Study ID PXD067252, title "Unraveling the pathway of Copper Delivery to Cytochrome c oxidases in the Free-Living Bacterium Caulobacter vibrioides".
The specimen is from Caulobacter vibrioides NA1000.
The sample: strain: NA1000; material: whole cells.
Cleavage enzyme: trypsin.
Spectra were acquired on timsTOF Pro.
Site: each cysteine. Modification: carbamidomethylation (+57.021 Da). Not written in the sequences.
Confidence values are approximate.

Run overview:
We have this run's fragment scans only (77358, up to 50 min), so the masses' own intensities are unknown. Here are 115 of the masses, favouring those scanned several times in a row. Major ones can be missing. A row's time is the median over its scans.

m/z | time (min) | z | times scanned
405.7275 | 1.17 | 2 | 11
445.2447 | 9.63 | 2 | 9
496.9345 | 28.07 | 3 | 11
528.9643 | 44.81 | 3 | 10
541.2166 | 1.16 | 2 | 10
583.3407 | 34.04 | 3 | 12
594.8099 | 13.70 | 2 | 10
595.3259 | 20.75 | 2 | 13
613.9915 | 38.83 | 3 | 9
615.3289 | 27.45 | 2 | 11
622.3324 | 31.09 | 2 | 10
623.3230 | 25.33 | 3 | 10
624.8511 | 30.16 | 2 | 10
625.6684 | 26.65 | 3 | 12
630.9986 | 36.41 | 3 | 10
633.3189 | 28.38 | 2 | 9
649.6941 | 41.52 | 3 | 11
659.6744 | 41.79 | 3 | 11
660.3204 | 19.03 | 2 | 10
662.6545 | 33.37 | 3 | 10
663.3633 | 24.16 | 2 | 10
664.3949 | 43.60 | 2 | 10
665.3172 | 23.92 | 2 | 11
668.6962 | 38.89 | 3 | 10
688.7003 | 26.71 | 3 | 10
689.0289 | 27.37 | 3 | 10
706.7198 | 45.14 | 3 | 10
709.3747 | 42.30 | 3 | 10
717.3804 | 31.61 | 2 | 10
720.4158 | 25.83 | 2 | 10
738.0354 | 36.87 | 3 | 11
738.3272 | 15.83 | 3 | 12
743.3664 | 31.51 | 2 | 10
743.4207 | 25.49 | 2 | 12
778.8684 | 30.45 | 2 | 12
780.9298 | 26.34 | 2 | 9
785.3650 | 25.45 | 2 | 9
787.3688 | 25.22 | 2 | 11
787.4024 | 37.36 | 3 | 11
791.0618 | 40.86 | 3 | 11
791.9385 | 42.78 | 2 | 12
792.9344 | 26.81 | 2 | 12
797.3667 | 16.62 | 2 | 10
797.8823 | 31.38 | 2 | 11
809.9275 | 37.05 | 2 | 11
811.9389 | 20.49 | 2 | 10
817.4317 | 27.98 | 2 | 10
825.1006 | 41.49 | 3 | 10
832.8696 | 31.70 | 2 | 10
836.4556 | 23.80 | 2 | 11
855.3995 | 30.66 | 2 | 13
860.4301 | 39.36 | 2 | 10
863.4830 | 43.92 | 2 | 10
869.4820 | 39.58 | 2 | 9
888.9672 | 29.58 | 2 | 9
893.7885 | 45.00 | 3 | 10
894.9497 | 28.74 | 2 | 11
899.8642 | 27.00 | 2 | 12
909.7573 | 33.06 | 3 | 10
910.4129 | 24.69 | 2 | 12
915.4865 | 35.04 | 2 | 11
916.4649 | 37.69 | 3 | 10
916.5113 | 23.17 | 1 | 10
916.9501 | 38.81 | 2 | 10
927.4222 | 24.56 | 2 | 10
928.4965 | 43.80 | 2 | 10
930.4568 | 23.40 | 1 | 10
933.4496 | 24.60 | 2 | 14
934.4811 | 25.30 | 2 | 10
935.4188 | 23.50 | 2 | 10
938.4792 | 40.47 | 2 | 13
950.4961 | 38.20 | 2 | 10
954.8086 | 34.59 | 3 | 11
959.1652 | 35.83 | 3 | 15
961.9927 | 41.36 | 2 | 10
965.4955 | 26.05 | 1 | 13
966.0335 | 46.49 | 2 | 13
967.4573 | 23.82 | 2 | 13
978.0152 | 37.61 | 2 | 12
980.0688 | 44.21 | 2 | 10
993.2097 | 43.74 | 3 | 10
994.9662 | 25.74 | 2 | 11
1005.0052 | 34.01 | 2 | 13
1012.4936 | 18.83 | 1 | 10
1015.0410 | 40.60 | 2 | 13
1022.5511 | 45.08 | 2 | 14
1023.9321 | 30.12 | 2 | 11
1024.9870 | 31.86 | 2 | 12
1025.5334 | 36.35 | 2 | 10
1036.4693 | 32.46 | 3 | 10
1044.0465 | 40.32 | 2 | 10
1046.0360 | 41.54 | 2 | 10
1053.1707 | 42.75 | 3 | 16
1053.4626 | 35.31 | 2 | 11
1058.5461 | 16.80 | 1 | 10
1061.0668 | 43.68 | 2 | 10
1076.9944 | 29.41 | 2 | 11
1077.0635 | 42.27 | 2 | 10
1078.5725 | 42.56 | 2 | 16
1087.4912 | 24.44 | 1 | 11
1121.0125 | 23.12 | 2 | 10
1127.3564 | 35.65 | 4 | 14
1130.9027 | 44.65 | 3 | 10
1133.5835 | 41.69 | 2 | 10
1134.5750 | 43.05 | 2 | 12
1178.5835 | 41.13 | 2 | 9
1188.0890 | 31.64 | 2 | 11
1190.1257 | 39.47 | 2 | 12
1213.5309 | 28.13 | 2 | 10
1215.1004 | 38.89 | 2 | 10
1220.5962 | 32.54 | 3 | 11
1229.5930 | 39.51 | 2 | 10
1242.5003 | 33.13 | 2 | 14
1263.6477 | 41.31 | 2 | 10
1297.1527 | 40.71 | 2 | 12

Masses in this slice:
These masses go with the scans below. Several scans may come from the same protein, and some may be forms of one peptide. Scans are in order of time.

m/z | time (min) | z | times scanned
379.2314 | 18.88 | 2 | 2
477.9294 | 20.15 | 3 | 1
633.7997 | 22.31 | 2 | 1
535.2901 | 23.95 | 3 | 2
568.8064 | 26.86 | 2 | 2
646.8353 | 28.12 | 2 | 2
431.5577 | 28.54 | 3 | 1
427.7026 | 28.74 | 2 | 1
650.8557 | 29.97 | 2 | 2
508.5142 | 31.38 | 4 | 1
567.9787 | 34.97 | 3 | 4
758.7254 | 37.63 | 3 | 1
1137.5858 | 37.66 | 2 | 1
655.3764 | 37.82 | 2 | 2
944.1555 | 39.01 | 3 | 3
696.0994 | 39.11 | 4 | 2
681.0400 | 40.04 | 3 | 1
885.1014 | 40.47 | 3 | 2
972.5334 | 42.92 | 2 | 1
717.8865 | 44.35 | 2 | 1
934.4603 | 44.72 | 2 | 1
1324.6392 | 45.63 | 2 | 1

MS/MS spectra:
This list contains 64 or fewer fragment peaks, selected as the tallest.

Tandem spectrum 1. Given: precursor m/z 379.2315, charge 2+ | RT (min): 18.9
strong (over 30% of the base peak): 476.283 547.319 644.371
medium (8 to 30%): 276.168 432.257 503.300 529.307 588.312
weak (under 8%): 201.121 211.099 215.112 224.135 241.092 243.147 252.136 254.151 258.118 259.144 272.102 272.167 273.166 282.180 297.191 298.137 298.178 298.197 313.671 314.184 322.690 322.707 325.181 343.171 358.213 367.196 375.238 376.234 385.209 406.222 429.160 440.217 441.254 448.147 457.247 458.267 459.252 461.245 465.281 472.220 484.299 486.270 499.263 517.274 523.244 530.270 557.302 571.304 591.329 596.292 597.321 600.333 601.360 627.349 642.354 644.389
Leading candidate: LPATVTR
ID confidence: almost certain
From: Coproporphyrinogen-III oxidase (hemN, A0A0H3C9G8)
Peak labels: 276.168 = y(2), 375.238 = y(3), 476.283 = y(4), 547.319 = y(5), 644.371 = y(6), 322.690 = y(6)++, 282.180 = b(3), 259.144 = y(2)-NH3, 358.213 = y(3)-NH3, 458.267 = y(4)-H2O, 459.252 = y(4)-NH3, 529.307 = y(5)-H2O, 627.349 = y(6)-NH3, 201.121 = int TV

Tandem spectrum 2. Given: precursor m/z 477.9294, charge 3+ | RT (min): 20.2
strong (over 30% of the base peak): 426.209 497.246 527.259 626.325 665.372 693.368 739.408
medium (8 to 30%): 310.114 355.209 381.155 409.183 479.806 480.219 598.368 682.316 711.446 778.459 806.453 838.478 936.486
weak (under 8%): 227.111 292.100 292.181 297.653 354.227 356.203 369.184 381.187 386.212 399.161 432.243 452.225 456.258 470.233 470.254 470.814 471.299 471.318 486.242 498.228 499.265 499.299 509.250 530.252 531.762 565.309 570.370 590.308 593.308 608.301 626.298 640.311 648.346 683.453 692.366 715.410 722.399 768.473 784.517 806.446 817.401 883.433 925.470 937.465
Leading candidate: RPGDAPVLVGDHAK
ID confidence: almost certain
From: UDP-glucose 4-epimerase (CCNA_00090, A0A0H3C4G6)
Peak labels: 355.209 = y(3), 470.233 = y(4), 527.259 = y(5), 626.325 = y(6), 739.408 = y(7), 838.478 = y(8), 426.209 = b(4), 497.246 = b(5), 297.653 = b(6)++, 693.368 = b(7), 806.453 = b(8), 452.225 = y(4)-H2O, 227.111 = y(4)-NH3++, 509.250 = y(5)-H2O, 409.183 = b(4)-NH3, 480.219 = b(5)-NH3, 665.372 = a(7), 778.459 = a(8), 310.114 = int GDH

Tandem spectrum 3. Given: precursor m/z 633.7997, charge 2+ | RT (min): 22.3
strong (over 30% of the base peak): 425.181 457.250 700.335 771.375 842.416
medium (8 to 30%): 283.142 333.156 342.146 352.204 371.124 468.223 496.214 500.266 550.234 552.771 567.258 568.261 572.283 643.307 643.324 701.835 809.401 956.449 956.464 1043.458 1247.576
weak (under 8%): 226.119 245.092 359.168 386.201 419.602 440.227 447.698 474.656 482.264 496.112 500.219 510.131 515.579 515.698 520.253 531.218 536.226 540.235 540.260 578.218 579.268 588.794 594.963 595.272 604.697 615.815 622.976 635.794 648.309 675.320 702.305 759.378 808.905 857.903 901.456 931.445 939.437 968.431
Leading candidate: YFNAAGADPQGR
ID confidence: almost certain
From: UDP-glucose 4-epimerase (CCNA_00090, A0A0H3C4G6)
Peak labels: 457.250 = y(4), 572.283 = y(5), 643.307 = y(6), 700.335 = y(7), 771.375 = y(8), 842.416 = y(9), 956.449 = y(10), 425.181 = b(3), 496.214 = b(4), 567.258 = b(5), 440.227 = y(4)-NH3, 939.437 = y(10)-NH3, 550.234 = b(5)-NH3, 283.142 = a(2), 468.223 = a(4), 226.119 = int PQ, 333.156 = int FNA

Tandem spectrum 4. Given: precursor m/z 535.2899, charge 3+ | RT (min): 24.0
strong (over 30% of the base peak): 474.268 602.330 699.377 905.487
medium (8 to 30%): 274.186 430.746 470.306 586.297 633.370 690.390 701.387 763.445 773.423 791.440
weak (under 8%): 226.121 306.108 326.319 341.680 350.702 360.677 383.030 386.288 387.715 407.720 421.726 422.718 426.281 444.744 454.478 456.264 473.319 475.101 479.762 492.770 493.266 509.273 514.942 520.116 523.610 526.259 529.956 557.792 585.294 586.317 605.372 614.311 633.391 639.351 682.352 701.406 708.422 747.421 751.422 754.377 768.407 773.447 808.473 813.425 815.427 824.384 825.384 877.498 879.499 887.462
Leading candidate: RLVTYGTNPQAEVR
ID confidence: almost certain
From: UDP-N-acetylmuramate--L-alanine ligase (murC, B8H086)
Peak labels: 274.186 = y(2), 474.268 = y(4), 602.330 = y(5), 699.377 = y(6), 813.425 = y(7), 470.306 = b(4), 633.370 = b(5), 690.390 = b(6), 791.440 = b(7), 905.487 = b(8), 456.264 = y(4)-H2O, 585.294 = y(5)-NH3, 682.352 = y(6)-NH3, 341.680 = y(6)-NH3++, 773.423 = b(7)-H2O, 387.715 = b(7)-NH3++, 887.462 = b(8)-H2O, 492.770 = b(9)-H2O++, 493.266 = b(9)-NH3++, 605.372 = a(5), 763.445 = a(7)

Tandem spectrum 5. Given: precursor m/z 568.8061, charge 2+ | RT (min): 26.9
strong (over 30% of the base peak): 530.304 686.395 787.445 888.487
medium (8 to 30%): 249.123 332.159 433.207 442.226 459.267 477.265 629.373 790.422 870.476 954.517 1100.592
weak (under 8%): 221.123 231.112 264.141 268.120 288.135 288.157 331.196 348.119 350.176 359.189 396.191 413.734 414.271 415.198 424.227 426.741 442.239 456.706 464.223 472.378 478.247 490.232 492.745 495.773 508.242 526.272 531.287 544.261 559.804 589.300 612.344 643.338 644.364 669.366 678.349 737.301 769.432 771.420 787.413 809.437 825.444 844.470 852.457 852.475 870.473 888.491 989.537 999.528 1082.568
Leading candidate: FTTTGVANGIR
ID confidence: almost certain
From: UDP-N-acetylmuramate--L-alanine ligase (murC, B8H086)
Peak labels: 459.267 = y(4), 530.304 = y(5), 629.373 = y(6), 686.395 = y(7), 787.445 = y(8), 888.491 = y(9), 989.537 = y(10), 249.123 = b(2), 508.242 = b(5), 678.349 = b(7), 442.239 = y(4)-NH3, 612.344 = y(6)-NH3, 669.366 = y(7)-NH3, 769.432 = y(8)-H2O, 870.476 = y(9)-H2O, 231.112 = b(2)-H2O, 332.159 = b(3)-H2O, 433.207 = b(4)-H2O, 490.232 = b(5)-H2O, 589.300 = b(6)-H2O, 559.804 = precursor-H2O++

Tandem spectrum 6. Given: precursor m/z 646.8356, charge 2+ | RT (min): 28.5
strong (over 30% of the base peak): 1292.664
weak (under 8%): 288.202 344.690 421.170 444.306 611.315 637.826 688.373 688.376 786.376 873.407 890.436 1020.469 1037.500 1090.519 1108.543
Leading candidate: ALAFSDEDRLR
ID confidence: almost certain
From: Coproporphyrinogen-III oxidase (hemN, A0A0H3C9G8)
Peak labels: 288.202 = y(2), 444.306 = y(3), 688.373 = y(5), 344.690 = y(5)++, 890.436 = y(7), 1037.500 = y(8), 1108.543 = y(9), 611.315 = y(10)++, 786.376 = y(6)-NH3, 873.407 = y(7)-NH3, 1020.469 = y(8)-NH3, 1090.519 = y(9)-H2O, 637.826 = precursor-H2O++, 1292.664 = precursor, 421.170 = int AFSD

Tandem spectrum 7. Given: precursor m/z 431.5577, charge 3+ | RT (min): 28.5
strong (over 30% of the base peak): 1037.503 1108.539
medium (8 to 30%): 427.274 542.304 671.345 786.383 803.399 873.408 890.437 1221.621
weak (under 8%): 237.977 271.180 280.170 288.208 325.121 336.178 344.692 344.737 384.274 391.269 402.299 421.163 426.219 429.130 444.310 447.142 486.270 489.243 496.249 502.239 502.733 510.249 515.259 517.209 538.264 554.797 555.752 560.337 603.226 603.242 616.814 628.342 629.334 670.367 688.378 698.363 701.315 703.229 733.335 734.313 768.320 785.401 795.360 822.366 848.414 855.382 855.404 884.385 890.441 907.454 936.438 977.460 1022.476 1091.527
The same neutral mass as scan 6, in a different charge state and at about the same time. Recurring here: that scan's y(2), y(3), y(5), y(5)++, y(7), y(8) and y(9).
Leading candidate: ALAFSDEDRLR
ID confidence: almost certain
From: Coproporphyrinogen-III oxidase (hemN, A0A0H3C9G8)
Peak labels: 288.208 = y(2), 444.310 = y(3), 280.170 = y(4)++, 688.378 = y(5), 344.692 = y(5)++, 803.399 = y(6), 890.437 = y(7), 1037.503 = y(8), 1108.539 = y(9), 1221.621 = y(10), 271.180 = y(2)-NH3, 427.274 = y(3)-NH3, 542.304 = y(4)-NH3, 670.367 = y(5)-H2O, 671.345 = y(5)-NH3, 336.178 = y(5)-NH3++, 785.401 = y(6)-H2O, 786.383 = y(6)-NH3, 873.408 = y(7)-NH3, 510.249 = y(8)-H2O++, 1091.527 = y(9)-NH3

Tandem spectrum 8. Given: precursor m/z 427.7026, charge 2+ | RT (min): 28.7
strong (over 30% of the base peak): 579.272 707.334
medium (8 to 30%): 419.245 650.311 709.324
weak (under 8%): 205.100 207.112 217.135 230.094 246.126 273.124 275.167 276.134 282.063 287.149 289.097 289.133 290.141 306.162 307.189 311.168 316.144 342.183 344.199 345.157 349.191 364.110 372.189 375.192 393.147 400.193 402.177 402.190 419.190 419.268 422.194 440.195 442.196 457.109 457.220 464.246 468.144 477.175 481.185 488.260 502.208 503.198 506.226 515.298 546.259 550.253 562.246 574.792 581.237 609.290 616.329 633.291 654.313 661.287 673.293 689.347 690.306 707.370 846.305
Leading candidate: FGACLMR
ID confidence: almost certain
From: tRNA-dihydrouridine(20/20a) synthase (dusA, A0A0H3C7X0)
Peak labels: 306.162 = y(2), 419.245 = y(3), 579.272 = y(4), 290.141 = y(4)++, 650.311 = y(5), 707.334 = y(6), 205.100 = b(2), 276.134 = b(3), 289.133 = y(2)-NH3, 562.246 = y(4)-NH3, 633.291 = y(5)-NH3, 690.306 = y(6)-NH3, 419.190 = precursor-NH3++, 289.097 = int GAC, 345.157 = int ACL

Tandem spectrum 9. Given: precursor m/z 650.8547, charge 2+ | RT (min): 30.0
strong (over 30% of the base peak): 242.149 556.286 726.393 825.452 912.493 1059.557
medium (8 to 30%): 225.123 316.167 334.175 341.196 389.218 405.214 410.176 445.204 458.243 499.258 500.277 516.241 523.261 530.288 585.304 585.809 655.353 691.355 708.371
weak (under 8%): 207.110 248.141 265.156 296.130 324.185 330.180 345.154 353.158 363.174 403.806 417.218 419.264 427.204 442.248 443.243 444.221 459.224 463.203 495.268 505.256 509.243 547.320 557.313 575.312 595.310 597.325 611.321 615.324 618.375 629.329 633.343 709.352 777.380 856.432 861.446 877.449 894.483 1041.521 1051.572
Leading candidate: LQFSVAVGGTHGK
ID confidence: almost certain
From: UDP-N-acetylmuramate--L-alanine ligase (murC, B8H086)
Peak labels: 341.196 = y(3), 442.248 = y(4), 499.258 = y(5), 556.286 = y(6), 655.353 = y(7), 726.393 = y(8), 825.452 = y(9), 912.493 = y(10), 1059.557 = y(11), 530.288 = y(11)++, 242.149 = b(2), 389.218 = b(3), 575.312 = b(5), 708.371 = y(8)-H2O, 709.352 = y(8)-NH3, 894.483 = y(10)-H2O, 585.304 = y(12)-H2O++, 585.809 = y(12)-NH3++, 225.123 = b(2)-NH3, 458.243 = b(4)-H2O, 459.224 = b(4)-NH3, 557.313 = b(5)-H2O, 629.329 = b(6)-NH3, 316.167 = int FSV-H2O, 334.175 = int FSV, 353.158 = int GGTH, 405.214 = int FSVA

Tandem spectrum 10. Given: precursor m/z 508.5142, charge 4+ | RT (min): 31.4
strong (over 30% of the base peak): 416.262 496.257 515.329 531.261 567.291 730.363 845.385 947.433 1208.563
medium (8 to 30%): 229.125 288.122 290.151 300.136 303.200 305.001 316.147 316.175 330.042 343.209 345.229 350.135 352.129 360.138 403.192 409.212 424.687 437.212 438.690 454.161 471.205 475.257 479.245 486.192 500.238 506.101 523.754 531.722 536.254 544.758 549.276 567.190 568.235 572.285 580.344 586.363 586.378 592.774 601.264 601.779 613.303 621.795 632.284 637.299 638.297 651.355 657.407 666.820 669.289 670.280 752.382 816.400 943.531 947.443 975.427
Leading candidate: MPMAGHHNVLNATAAVAVAR
ID confidence: almost certain
From: UDP-N-acetylmuramate--L-alanine ligase (murC, B8H086)
Peak labels: 345.229 = y(3), 416.262 = y(4), 515.329 = y(5), 586.363 = y(6), 657.407 = y(7), 943.531 = y(10), 360.138 = b(3), 438.690 = b(8)++, 975.427 = b(9), 544.758 = b(10)++, 601.779 = b(11)++, 637.299 = b(12)++, 536.254 = b(10)-NH3++, 592.774 = b(11)-H2O++, 947.433 = a(9), 300.136 = int PMA

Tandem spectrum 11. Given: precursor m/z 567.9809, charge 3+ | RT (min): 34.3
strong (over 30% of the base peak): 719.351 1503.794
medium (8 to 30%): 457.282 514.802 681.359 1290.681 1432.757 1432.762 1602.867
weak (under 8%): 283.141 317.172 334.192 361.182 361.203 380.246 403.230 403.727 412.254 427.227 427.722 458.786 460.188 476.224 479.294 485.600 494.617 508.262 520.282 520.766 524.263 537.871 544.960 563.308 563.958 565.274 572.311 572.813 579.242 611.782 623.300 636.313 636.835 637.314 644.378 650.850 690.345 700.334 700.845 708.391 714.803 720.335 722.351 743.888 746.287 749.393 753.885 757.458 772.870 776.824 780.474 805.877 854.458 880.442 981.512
Leading candidate: VVAAAFDDRLPATVTR
ID confidence: almost certain
From: Coproporphyrinogen-III oxidase (hemN, A0A0H3C9G8)
Peak labels: 644.378 = y(6), 757.458 = y(7), 457.282 = y(8)++, 514.802 = y(9)++, 572.311 = y(10)++, 1290.681 = y(11), 681.359 = y(12)++, 1432.757 = y(13), 1503.794 = y(14), 1602.867 = y(15), 412.254 = b(5), 563.308 = y(10)-H2O++, 636.835 = y(11)-H2O++, 743.888 = y(14)-NH3++
Looks chimeric with: LENAHAIMVPGGFGER, charge 3, m/z 566.62; its peaks: 361.182 = y(3), 565.274 = b(5), 636.313 = b(6), 719.351 = y(7), 749.393 = b(7), 880.442 = b(8)

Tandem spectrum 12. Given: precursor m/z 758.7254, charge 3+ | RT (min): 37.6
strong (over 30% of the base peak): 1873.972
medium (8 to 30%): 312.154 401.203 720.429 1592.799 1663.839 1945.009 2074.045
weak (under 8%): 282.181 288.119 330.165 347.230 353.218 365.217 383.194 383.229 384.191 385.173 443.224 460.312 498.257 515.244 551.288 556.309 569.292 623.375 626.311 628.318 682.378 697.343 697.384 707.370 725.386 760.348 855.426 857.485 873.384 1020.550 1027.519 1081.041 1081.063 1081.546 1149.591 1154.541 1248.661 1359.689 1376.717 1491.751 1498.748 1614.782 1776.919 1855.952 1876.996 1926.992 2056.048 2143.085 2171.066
Leading candidate: LSEAPIATDQVEYHPYLSLK
ID confidence: almost certain
From: 2,5-diketo-D-gluconic acid reductase (CCNA_03541, A0A0H3CDD0)
Peak labels: 347.230 = y(3), 460.312 = y(4), 623.375 = y(5), 720.429 = y(6), 857.485 = y(7), 1020.550 = y(8), 1149.591 = y(9), 1248.661 = y(10), 1376.717 = y(11), 1491.751 = y(12), 1592.799 = y(13), 1663.839 = y(14), 1776.919 = y(15), 1873.972 = y(16), 1945.009 = y(17), 2074.045 = y(18), 1081.041 = y(19)++, 330.165 = b(3), 401.203 = b(4), 498.257 = b(5), 682.378 = b(7), 1359.689 = y(11)-NH3, 1855.952 = y(16)-H2O, 1926.992 = y(17)-H2O, 2056.048 = y(18)-H2O, 2143.085 = y(19)-H2O, 312.154 = b(3)-H2O, 383.194 = b(4)-H2O, 282.181 = int API, 288.119 = int SEA, 353.218 = int APIA, 383.229 = int PIAT, 385.173 = int SEAP, 626.311 = int PIATDQ

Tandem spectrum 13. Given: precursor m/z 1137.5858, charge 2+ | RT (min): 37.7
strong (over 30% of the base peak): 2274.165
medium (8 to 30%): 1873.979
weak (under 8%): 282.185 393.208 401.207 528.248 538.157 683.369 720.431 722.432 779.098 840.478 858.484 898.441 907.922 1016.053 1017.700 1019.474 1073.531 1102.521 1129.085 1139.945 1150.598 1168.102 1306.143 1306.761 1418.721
The same neutral mass as scan 12, at another charge and at about the same time. Recurring here: scan 12's b(4), y(6) and y(16).
Leading candidate: LSEAPIATDQVEYHPYLSLK
ID confidence: about even
From: 2,5-diketo-D-gluconic acid reductase (CCNA_03541, A0A0H3CDD0), if the peptide is right
Peak labels: 720.431 = y(6), 1873.979 = y(16), 401.207 = b(4), 898.441 = b(9), 907.922 = b(16)++, 840.478 = y(7)-NH3, 1129.085 = precursor-NH3++, 2274.165 = precursor

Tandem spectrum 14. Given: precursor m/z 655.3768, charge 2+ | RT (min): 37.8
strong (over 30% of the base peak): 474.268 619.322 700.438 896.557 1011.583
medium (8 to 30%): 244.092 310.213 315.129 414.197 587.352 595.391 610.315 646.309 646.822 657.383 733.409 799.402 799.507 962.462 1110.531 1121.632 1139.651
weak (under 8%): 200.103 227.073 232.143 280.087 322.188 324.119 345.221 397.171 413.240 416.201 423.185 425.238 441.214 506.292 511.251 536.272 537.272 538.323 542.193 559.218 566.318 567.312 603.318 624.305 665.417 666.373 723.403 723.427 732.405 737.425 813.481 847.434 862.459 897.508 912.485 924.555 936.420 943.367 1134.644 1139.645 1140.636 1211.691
Leading candidate: VAQDPVLIEIGR
ID confidence: almost certain
From: 2,5-diketo-D-gluconic acid reductase (CCNA_03541, A0A0H3CDD0)
Peak labels: 232.143 = y(2), 345.221 = y(3), 474.268 = y(4), 587.352 = y(5), 700.438 = y(6), 799.507 = y(7), 896.557 = y(8), 1011.583 = y(9), 506.292 = y(9)++, 1139.645 = y(10), 414.197 = b(4), 511.251 = b(5), 610.315 = b(6), 723.403 = b(7), 1121.632 = y(10)-H2O, 397.171 = b(4)-NH3, 244.092 = int QD, 310.213 = int PVL, 315.129 = int AQD, 413.240 = int IEIG, 425.238 = int DPVL
Looks chimeric with: QAFDDLPAEFR, charge 2, m/z 654.81; its peaks: 200.103 = b(2), 322.188 = y(2), 619.322 = y(5), 732.405 = y(6), 847.434 = y(7), 962.462 = y(8)

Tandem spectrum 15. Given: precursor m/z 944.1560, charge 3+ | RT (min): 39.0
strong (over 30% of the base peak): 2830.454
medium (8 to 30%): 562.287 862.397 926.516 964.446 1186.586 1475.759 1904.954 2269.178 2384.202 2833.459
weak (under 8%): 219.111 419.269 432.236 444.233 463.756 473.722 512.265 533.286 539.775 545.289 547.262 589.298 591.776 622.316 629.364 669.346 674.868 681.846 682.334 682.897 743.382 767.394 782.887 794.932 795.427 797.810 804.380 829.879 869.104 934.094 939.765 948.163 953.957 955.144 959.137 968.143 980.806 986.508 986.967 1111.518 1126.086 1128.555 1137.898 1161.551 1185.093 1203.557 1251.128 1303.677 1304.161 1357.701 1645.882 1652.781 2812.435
Leading candidate: LLGYDPGQHPVAVQLGGSDPAELAQAAR
ID confidence: highly likely
From: tRNA-dihydrouridine(20/20a) synthase (dusA, A0A0H3C7X0)
Peak labels: 629.364 = y(6), 926.516 = y(9), 463.756 = y(9)++, 1128.555 = y(11), 2269.178 = y(23), 2384.202 = y(24), 562.287 = b(5), 539.775 = b(10)++, 589.298 = b(11)++, 1475.759 = b(14), 794.932 = b(15)++, 1645.882 = b(16), 1904.954 = b(19), 512.265 = y(10)-H2O++, 1111.518 = y(11)-NH3, 669.346 = y(14)-H2O++, 1126.086 = y(23)-H2O++, 964.446 = b(9)-NH3, 1185.093 = b(24)-NH3++, 2830.454 = precursor, 795.427 = b(15)++ isotope

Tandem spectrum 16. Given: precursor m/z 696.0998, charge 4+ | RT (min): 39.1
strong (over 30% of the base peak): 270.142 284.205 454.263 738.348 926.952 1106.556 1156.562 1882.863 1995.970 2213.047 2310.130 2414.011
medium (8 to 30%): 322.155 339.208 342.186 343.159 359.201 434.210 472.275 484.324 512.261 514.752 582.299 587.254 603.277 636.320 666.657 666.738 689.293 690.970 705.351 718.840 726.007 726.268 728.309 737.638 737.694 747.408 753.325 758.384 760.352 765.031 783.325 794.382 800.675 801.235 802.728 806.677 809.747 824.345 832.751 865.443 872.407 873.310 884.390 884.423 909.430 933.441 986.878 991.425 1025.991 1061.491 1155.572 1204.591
Leading candidate: STVAIVTNIDAEHLDHWGDFDAVKK
ID confidence: about even
From: UDP-N-acetylmuramate--L-alanine ligase (murC, B8H086), if the peptide is right
Peak labels: 884.423 = y(15)++, 1882.863 = y(16), 1995.970 = y(17), 737.694 = y(19)+++, 2310.130 = y(20), 1155.572 = y(20)++, 359.201 = b(4), 472.275 = b(5), 1204.591 = b(22)++, 933.441 = y(16)-NH3++, 270.142 = b(3)-H2O, 454.263 = b(5)-H2O

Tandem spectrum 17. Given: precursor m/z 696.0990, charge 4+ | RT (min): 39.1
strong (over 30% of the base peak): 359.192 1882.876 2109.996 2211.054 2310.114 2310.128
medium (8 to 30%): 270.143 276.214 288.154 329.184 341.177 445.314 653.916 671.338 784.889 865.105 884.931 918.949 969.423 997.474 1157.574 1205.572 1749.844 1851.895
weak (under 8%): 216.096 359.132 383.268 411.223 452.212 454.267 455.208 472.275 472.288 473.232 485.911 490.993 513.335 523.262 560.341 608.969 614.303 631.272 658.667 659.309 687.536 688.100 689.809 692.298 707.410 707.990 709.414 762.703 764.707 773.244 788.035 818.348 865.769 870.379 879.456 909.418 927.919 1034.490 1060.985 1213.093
Leading candidate: STVAIVTNIDAEHLDHWGDFDAVKK
ID confidence: almost certain
From: UDP-N-acetylmuramate--L-alanine ligase (murC, B8H086)
Peak labels: 445.314 = y(4), 560.341 = y(5), 707.410 = y(6), 879.456 = y(8), 659.309 = y(11)++, 523.262 = y(13)+++, 1882.876 = y(16), 2109.996 = y(18), 2211.054 = y(19), 2310.114 = y(20), 865.105 = y(23)+++, 288.154 = b(3), 359.192 = b(4), 472.275 = b(5), 1749.844 = y(15)-H2O, 270.143 = b(3)-H2O, 341.177 = b(4)-H2O, 454.267 = b(5)-H2O, 216.096 = int TN, 329.184 = int TNI, 359.132 = int WGD, 383.268 = int VAIV

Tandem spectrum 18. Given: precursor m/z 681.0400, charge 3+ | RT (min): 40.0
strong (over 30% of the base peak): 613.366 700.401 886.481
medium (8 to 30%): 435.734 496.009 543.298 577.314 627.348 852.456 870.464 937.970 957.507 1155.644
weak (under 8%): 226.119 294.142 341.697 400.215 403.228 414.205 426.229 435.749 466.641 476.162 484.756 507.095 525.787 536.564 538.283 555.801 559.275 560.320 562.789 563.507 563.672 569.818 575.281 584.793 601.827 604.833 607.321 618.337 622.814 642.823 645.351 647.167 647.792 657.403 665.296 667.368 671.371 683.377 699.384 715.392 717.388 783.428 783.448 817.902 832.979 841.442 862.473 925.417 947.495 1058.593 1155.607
Leading candidate: AKADQLGVSITAWSPLAQGK
ID confidence: highly likely
From: 2,5-diketo-D-gluconic acid reductase (CCNA_03541, A0A0H3CDD0)
Peak labels: 403.228 = y(4), 613.366 = y(6), 700.401 = y(7), 886.481 = y(8), 957.507 = y(9), 627.348 = b(6), 783.428 = b(8), 870.464 = b(9), 435.734 = b(9)++, 1155.644 = b(12), 671.371 = b(13)++, 683.377 = y(7)-NH3, 341.697 = y(7)-H2O++, 577.314 = y(11)-H2O++, 699.384 = y(14)-NH3++, 852.456 = b(9)-H2O, 569.818 = b(12)-NH3++

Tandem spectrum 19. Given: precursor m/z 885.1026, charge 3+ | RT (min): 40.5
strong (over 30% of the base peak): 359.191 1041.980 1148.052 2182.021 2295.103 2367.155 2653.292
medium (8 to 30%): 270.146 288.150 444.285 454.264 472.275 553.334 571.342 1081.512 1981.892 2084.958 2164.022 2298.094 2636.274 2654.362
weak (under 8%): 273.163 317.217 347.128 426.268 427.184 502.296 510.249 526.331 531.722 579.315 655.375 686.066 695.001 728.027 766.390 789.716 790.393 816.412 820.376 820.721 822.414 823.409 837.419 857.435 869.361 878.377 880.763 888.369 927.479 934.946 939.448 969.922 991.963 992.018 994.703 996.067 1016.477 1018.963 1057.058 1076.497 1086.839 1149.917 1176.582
Against scan 17, the neutral mass is about 128.08 Da lighter. Shared peaks include scan 17's b(3), b(4) and b(5). Shifted by that mass: scan 17's y(6) to 579.315 (y(5) here), y(18) to 1981.892 (y(17) here), y(20) to 2182.021 (y(19) here).
Leading candidate: STVAIVTNIDAEHLDHWGDFDAVK
ID confidence: highly likely
From: UDP-N-acetylmuramate--L-alanine ligase (murC, B8H086)
Peak labels: 317.217 = y(3), 579.315 = y(5), 820.376 = y(14)++, 1981.892 = y(17), 1041.980 = y(18)++, 2182.021 = y(19), 2295.103 = y(20), 1148.052 = y(20)++, 288.150 = b(3), 359.191 = b(4), 472.275 = b(5), 571.342 = b(6), 790.393 = b(15)++, 2164.022 = y(19)-H2O, 270.146 = b(3)-H2O, 454.264 = b(5)-H2O, 553.334 = b(6)-H2O, 2653.292 = precursor

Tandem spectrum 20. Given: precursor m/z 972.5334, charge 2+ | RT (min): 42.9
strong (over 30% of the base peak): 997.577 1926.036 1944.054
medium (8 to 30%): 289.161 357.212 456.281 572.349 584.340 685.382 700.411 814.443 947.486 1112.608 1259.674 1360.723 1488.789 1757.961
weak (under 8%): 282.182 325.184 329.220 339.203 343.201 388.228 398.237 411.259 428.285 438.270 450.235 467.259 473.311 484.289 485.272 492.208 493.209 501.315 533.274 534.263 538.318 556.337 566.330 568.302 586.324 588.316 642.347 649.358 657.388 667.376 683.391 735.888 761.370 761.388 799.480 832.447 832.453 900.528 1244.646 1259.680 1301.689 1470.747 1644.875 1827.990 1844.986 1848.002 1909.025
Leading candidate: VSLGVQTFDPTVQALVNR
ID confidence: almost certain
From: Coproporphyrinogen-III oxidase (hemN, A0A0H3C9G8)
Peak labels: 289.161 = y(2), 388.228 = y(3), 501.315 = y(4), 572.349 = y(5), 700.411 = y(6), 799.480 = y(7), 900.528 = y(8), 997.577 = y(9), 1112.608 = y(10), 1259.674 = y(11), 1360.723 = y(12), 1488.789 = y(13), 1644.875 = y(15), 1757.961 = y(16), 1844.986 = y(17), 357.212 = b(4), 456.281 = b(5), 584.340 = b(6), 685.382 = b(7), 832.453 = b(8), 947.486 = b(9), 1244.646 = b(12), 484.289 = y(4)-NH3, 683.391 = y(6)-NH3, 1470.747 = y(13)-H2O, 735.888 = y(13)-H2O++, 282.182 = b(3)-H2O, 339.203 = b(4)-H2O, 438.270 = b(5)-H2O, 566.330 = b(6)-H2O, 667.376 = b(7)-H2O, 814.443 = b(8)-H2O, 329.220 = a(4), 428.285 = a(5), 1944.054 = precursor, 398.237 = int LGVQ, 492.208 = int QTFD

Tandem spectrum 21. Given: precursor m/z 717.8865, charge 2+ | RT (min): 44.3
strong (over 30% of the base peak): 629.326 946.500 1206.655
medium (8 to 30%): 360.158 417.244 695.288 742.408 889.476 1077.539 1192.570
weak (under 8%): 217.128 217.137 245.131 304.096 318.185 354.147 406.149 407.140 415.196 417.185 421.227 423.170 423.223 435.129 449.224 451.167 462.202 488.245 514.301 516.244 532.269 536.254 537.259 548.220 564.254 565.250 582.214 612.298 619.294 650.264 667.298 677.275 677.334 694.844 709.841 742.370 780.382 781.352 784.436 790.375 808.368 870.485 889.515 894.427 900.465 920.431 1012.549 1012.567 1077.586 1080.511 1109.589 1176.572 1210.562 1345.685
Leading candidate: DIPPLDYALVYR
ID confidence: highly likely
From: tRNA-dihydrouridine(20/20a) synthase (dusA, A0A0H3C7X0)
Peak labels: 784.436 = y(6), 1012.549 = y(8), 1109.589 = y(9), 1206.655 = y(10), 423.223 = b(4)
Looks chimeric with: MLDMGFIPDIER, charge 2, m/z 718.85; its peaks: 245.131 = b(2), 360.158 = b(3), 417.244 = y(3), 548.220 = b(5), 629.326 = y(5), 695.288 = b(6), 742.408 = y(6), 889.476 = y(7), 946.500 = y(8), 1077.539 = y(9), 1192.570 = y(10)

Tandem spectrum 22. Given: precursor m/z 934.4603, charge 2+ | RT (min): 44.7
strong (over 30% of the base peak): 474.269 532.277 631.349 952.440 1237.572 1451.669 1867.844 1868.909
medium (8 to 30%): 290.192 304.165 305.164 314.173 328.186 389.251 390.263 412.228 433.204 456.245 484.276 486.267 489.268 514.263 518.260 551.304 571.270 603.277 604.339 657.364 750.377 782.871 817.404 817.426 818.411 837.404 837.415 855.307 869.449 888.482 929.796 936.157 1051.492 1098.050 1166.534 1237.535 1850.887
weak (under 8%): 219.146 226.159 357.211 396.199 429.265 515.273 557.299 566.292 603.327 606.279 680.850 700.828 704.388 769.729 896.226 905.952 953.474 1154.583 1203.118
Leading candidate: VFGLDVADVDSFEAVER
ID confidence: almost certain
From: tRNA-dihydrouridine(20/20a) synthase (dusA, A0A0H3C7X0)
Peak labels: 474.269 = y(4), 750.377 = y(6), 837.415 = y(7), 952.440 = y(8), 1051.492 = y(9), 1166.534 = y(10), 1237.572 = y(11), 1451.669 = y(13), 782.871 = y(14)++, 304.165 = b(3), 532.277 = b(5), 631.349 = b(6), 817.404 = b(8), 514.263 = b(5)-H2O, 219.146 = a(2), 328.186 = int LDV

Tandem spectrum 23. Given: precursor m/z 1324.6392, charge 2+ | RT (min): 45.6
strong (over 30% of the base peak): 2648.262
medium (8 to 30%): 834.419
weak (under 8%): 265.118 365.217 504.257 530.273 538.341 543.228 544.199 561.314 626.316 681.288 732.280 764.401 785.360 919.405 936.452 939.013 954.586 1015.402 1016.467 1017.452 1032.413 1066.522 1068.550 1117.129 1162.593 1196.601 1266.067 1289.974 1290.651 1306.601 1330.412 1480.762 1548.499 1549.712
Leading candidate: YTSYPTAVAFDAAQVTQAPDWFAK
ID confidence: about even
From: Coproporphyrinogen-III oxidase (hemN, A0A0H3C9G8), if the peptide is right
Peak labels: 365.217 = y(3), 834.419 = y(7), 1162.593 = y(10), 1290.651 = y(11), 265.118 = b(2), 936.452 = b(9)-H2O, 2648.262 = precursor

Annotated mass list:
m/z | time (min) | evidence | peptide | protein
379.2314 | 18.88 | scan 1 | LPATVTR | hemN
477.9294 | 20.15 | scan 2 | RPGDAPVLVGDHAK | UDP-glucose 4-epimerase (A0A0H3C4G6)
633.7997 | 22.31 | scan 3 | YFNAAGADPQGR | UDP-glucose 4-epimerase (A0A0H3C4G6)
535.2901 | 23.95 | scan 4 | RLVTYGTNPQAEVR | murC
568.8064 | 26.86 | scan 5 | FTTTGVANGIR | murC
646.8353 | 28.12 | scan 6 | ALAFSDEDRLR | hemN
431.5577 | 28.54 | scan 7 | ALAFSDEDRLR | hemN
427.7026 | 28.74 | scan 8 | FGACLMR | dusA
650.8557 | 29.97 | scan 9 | LQFSVAVGGTHGK | murC
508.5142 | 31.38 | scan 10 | MPMAGHHNVLNATAAVAVAR | murC
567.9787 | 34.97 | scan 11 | VVAAAFDDRLPATVTR | hemN
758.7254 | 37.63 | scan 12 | LSEAPIATDQVEYHPYLSLK | 2,5-diketo-D-gluconic acid reductase (A0A0H3CDD0)
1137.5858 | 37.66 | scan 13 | LSEAPIATDQVEYHPYLSLK (uncertain) | 2,5-diketo-D-gluconic acid reductase (A0A0H3CDD0), if the peptide is right
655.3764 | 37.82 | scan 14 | VAQDPVLIEIGR | 2,5-diketo-D-gluconic acid reductase (A0A0H3CDD0)
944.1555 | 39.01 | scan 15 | LLGYDPGQHPVAVQLGGSDPAELAQAAR | dusA
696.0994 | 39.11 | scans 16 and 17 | STVAIVTNIDAEHLDHWGDFDAVKK | murC
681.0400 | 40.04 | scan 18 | AKADQLGVSITAWSPLAQGK | 2,5-diketo-D-gluconic acid reductase (A0A0H3CDD0)
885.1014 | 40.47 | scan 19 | STVAIVTNIDAEHLDHWGDFDAVK | murC
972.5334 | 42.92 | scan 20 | VSLGVQTFDPTVQALVNR | hemN
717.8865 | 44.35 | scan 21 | DIPPLDYALVYR | dusA
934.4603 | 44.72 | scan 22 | VFGLDVADVDSFEAVER | dusA
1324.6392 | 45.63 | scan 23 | YTSYPTAVAFDAAQVTQAPDWFAK (uncertain) | hemN, if the peptide is right

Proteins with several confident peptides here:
- Scans 1, 6, 7, 11 and 20: 4 peptides of Coproporphyrinogen-III oxidase (hemN, A0A0H3C9G8). These scans cover residues 167-184, 360-370 and 434-449 of its 454 residues. Scan 23 may belong here too.
- Scans 2 and 3: 2 peptides of UDP-glucose 4-epimerase (CCNA_00090, A0A0H3C4G6). These scans cover residues 168-179 and 282-295 of its 327 residues.
- Scans 4, 5, 9, 10, 17 and 19: 6 peptides of UDP-N-acetylmuramate--L-alanine ligase (murC, B8H086). These scans cover residues 111-123, 180-204, 239-252, 284-303 and 326-336 of its 473 residues. Scan 16 may belong here too.
- Scans 8, 15, 21 and 22: 4 peptides of tRNA-dihydrouridine(20/20a) synthase (dusA, A0A0H3C7X0). These scans cover residues 56-83, 109-115, 186-197 and 250-266 of its 341 residues.
- Scans 12, 14 and 18: 3 peptides of 2,5-diketo-D-gluconic acid reductase (CCNA_03541, A0A0H3CDD0). These scans cover residues 152-171 and 175-206 of its 279 residues. Scan 13 may belong here too.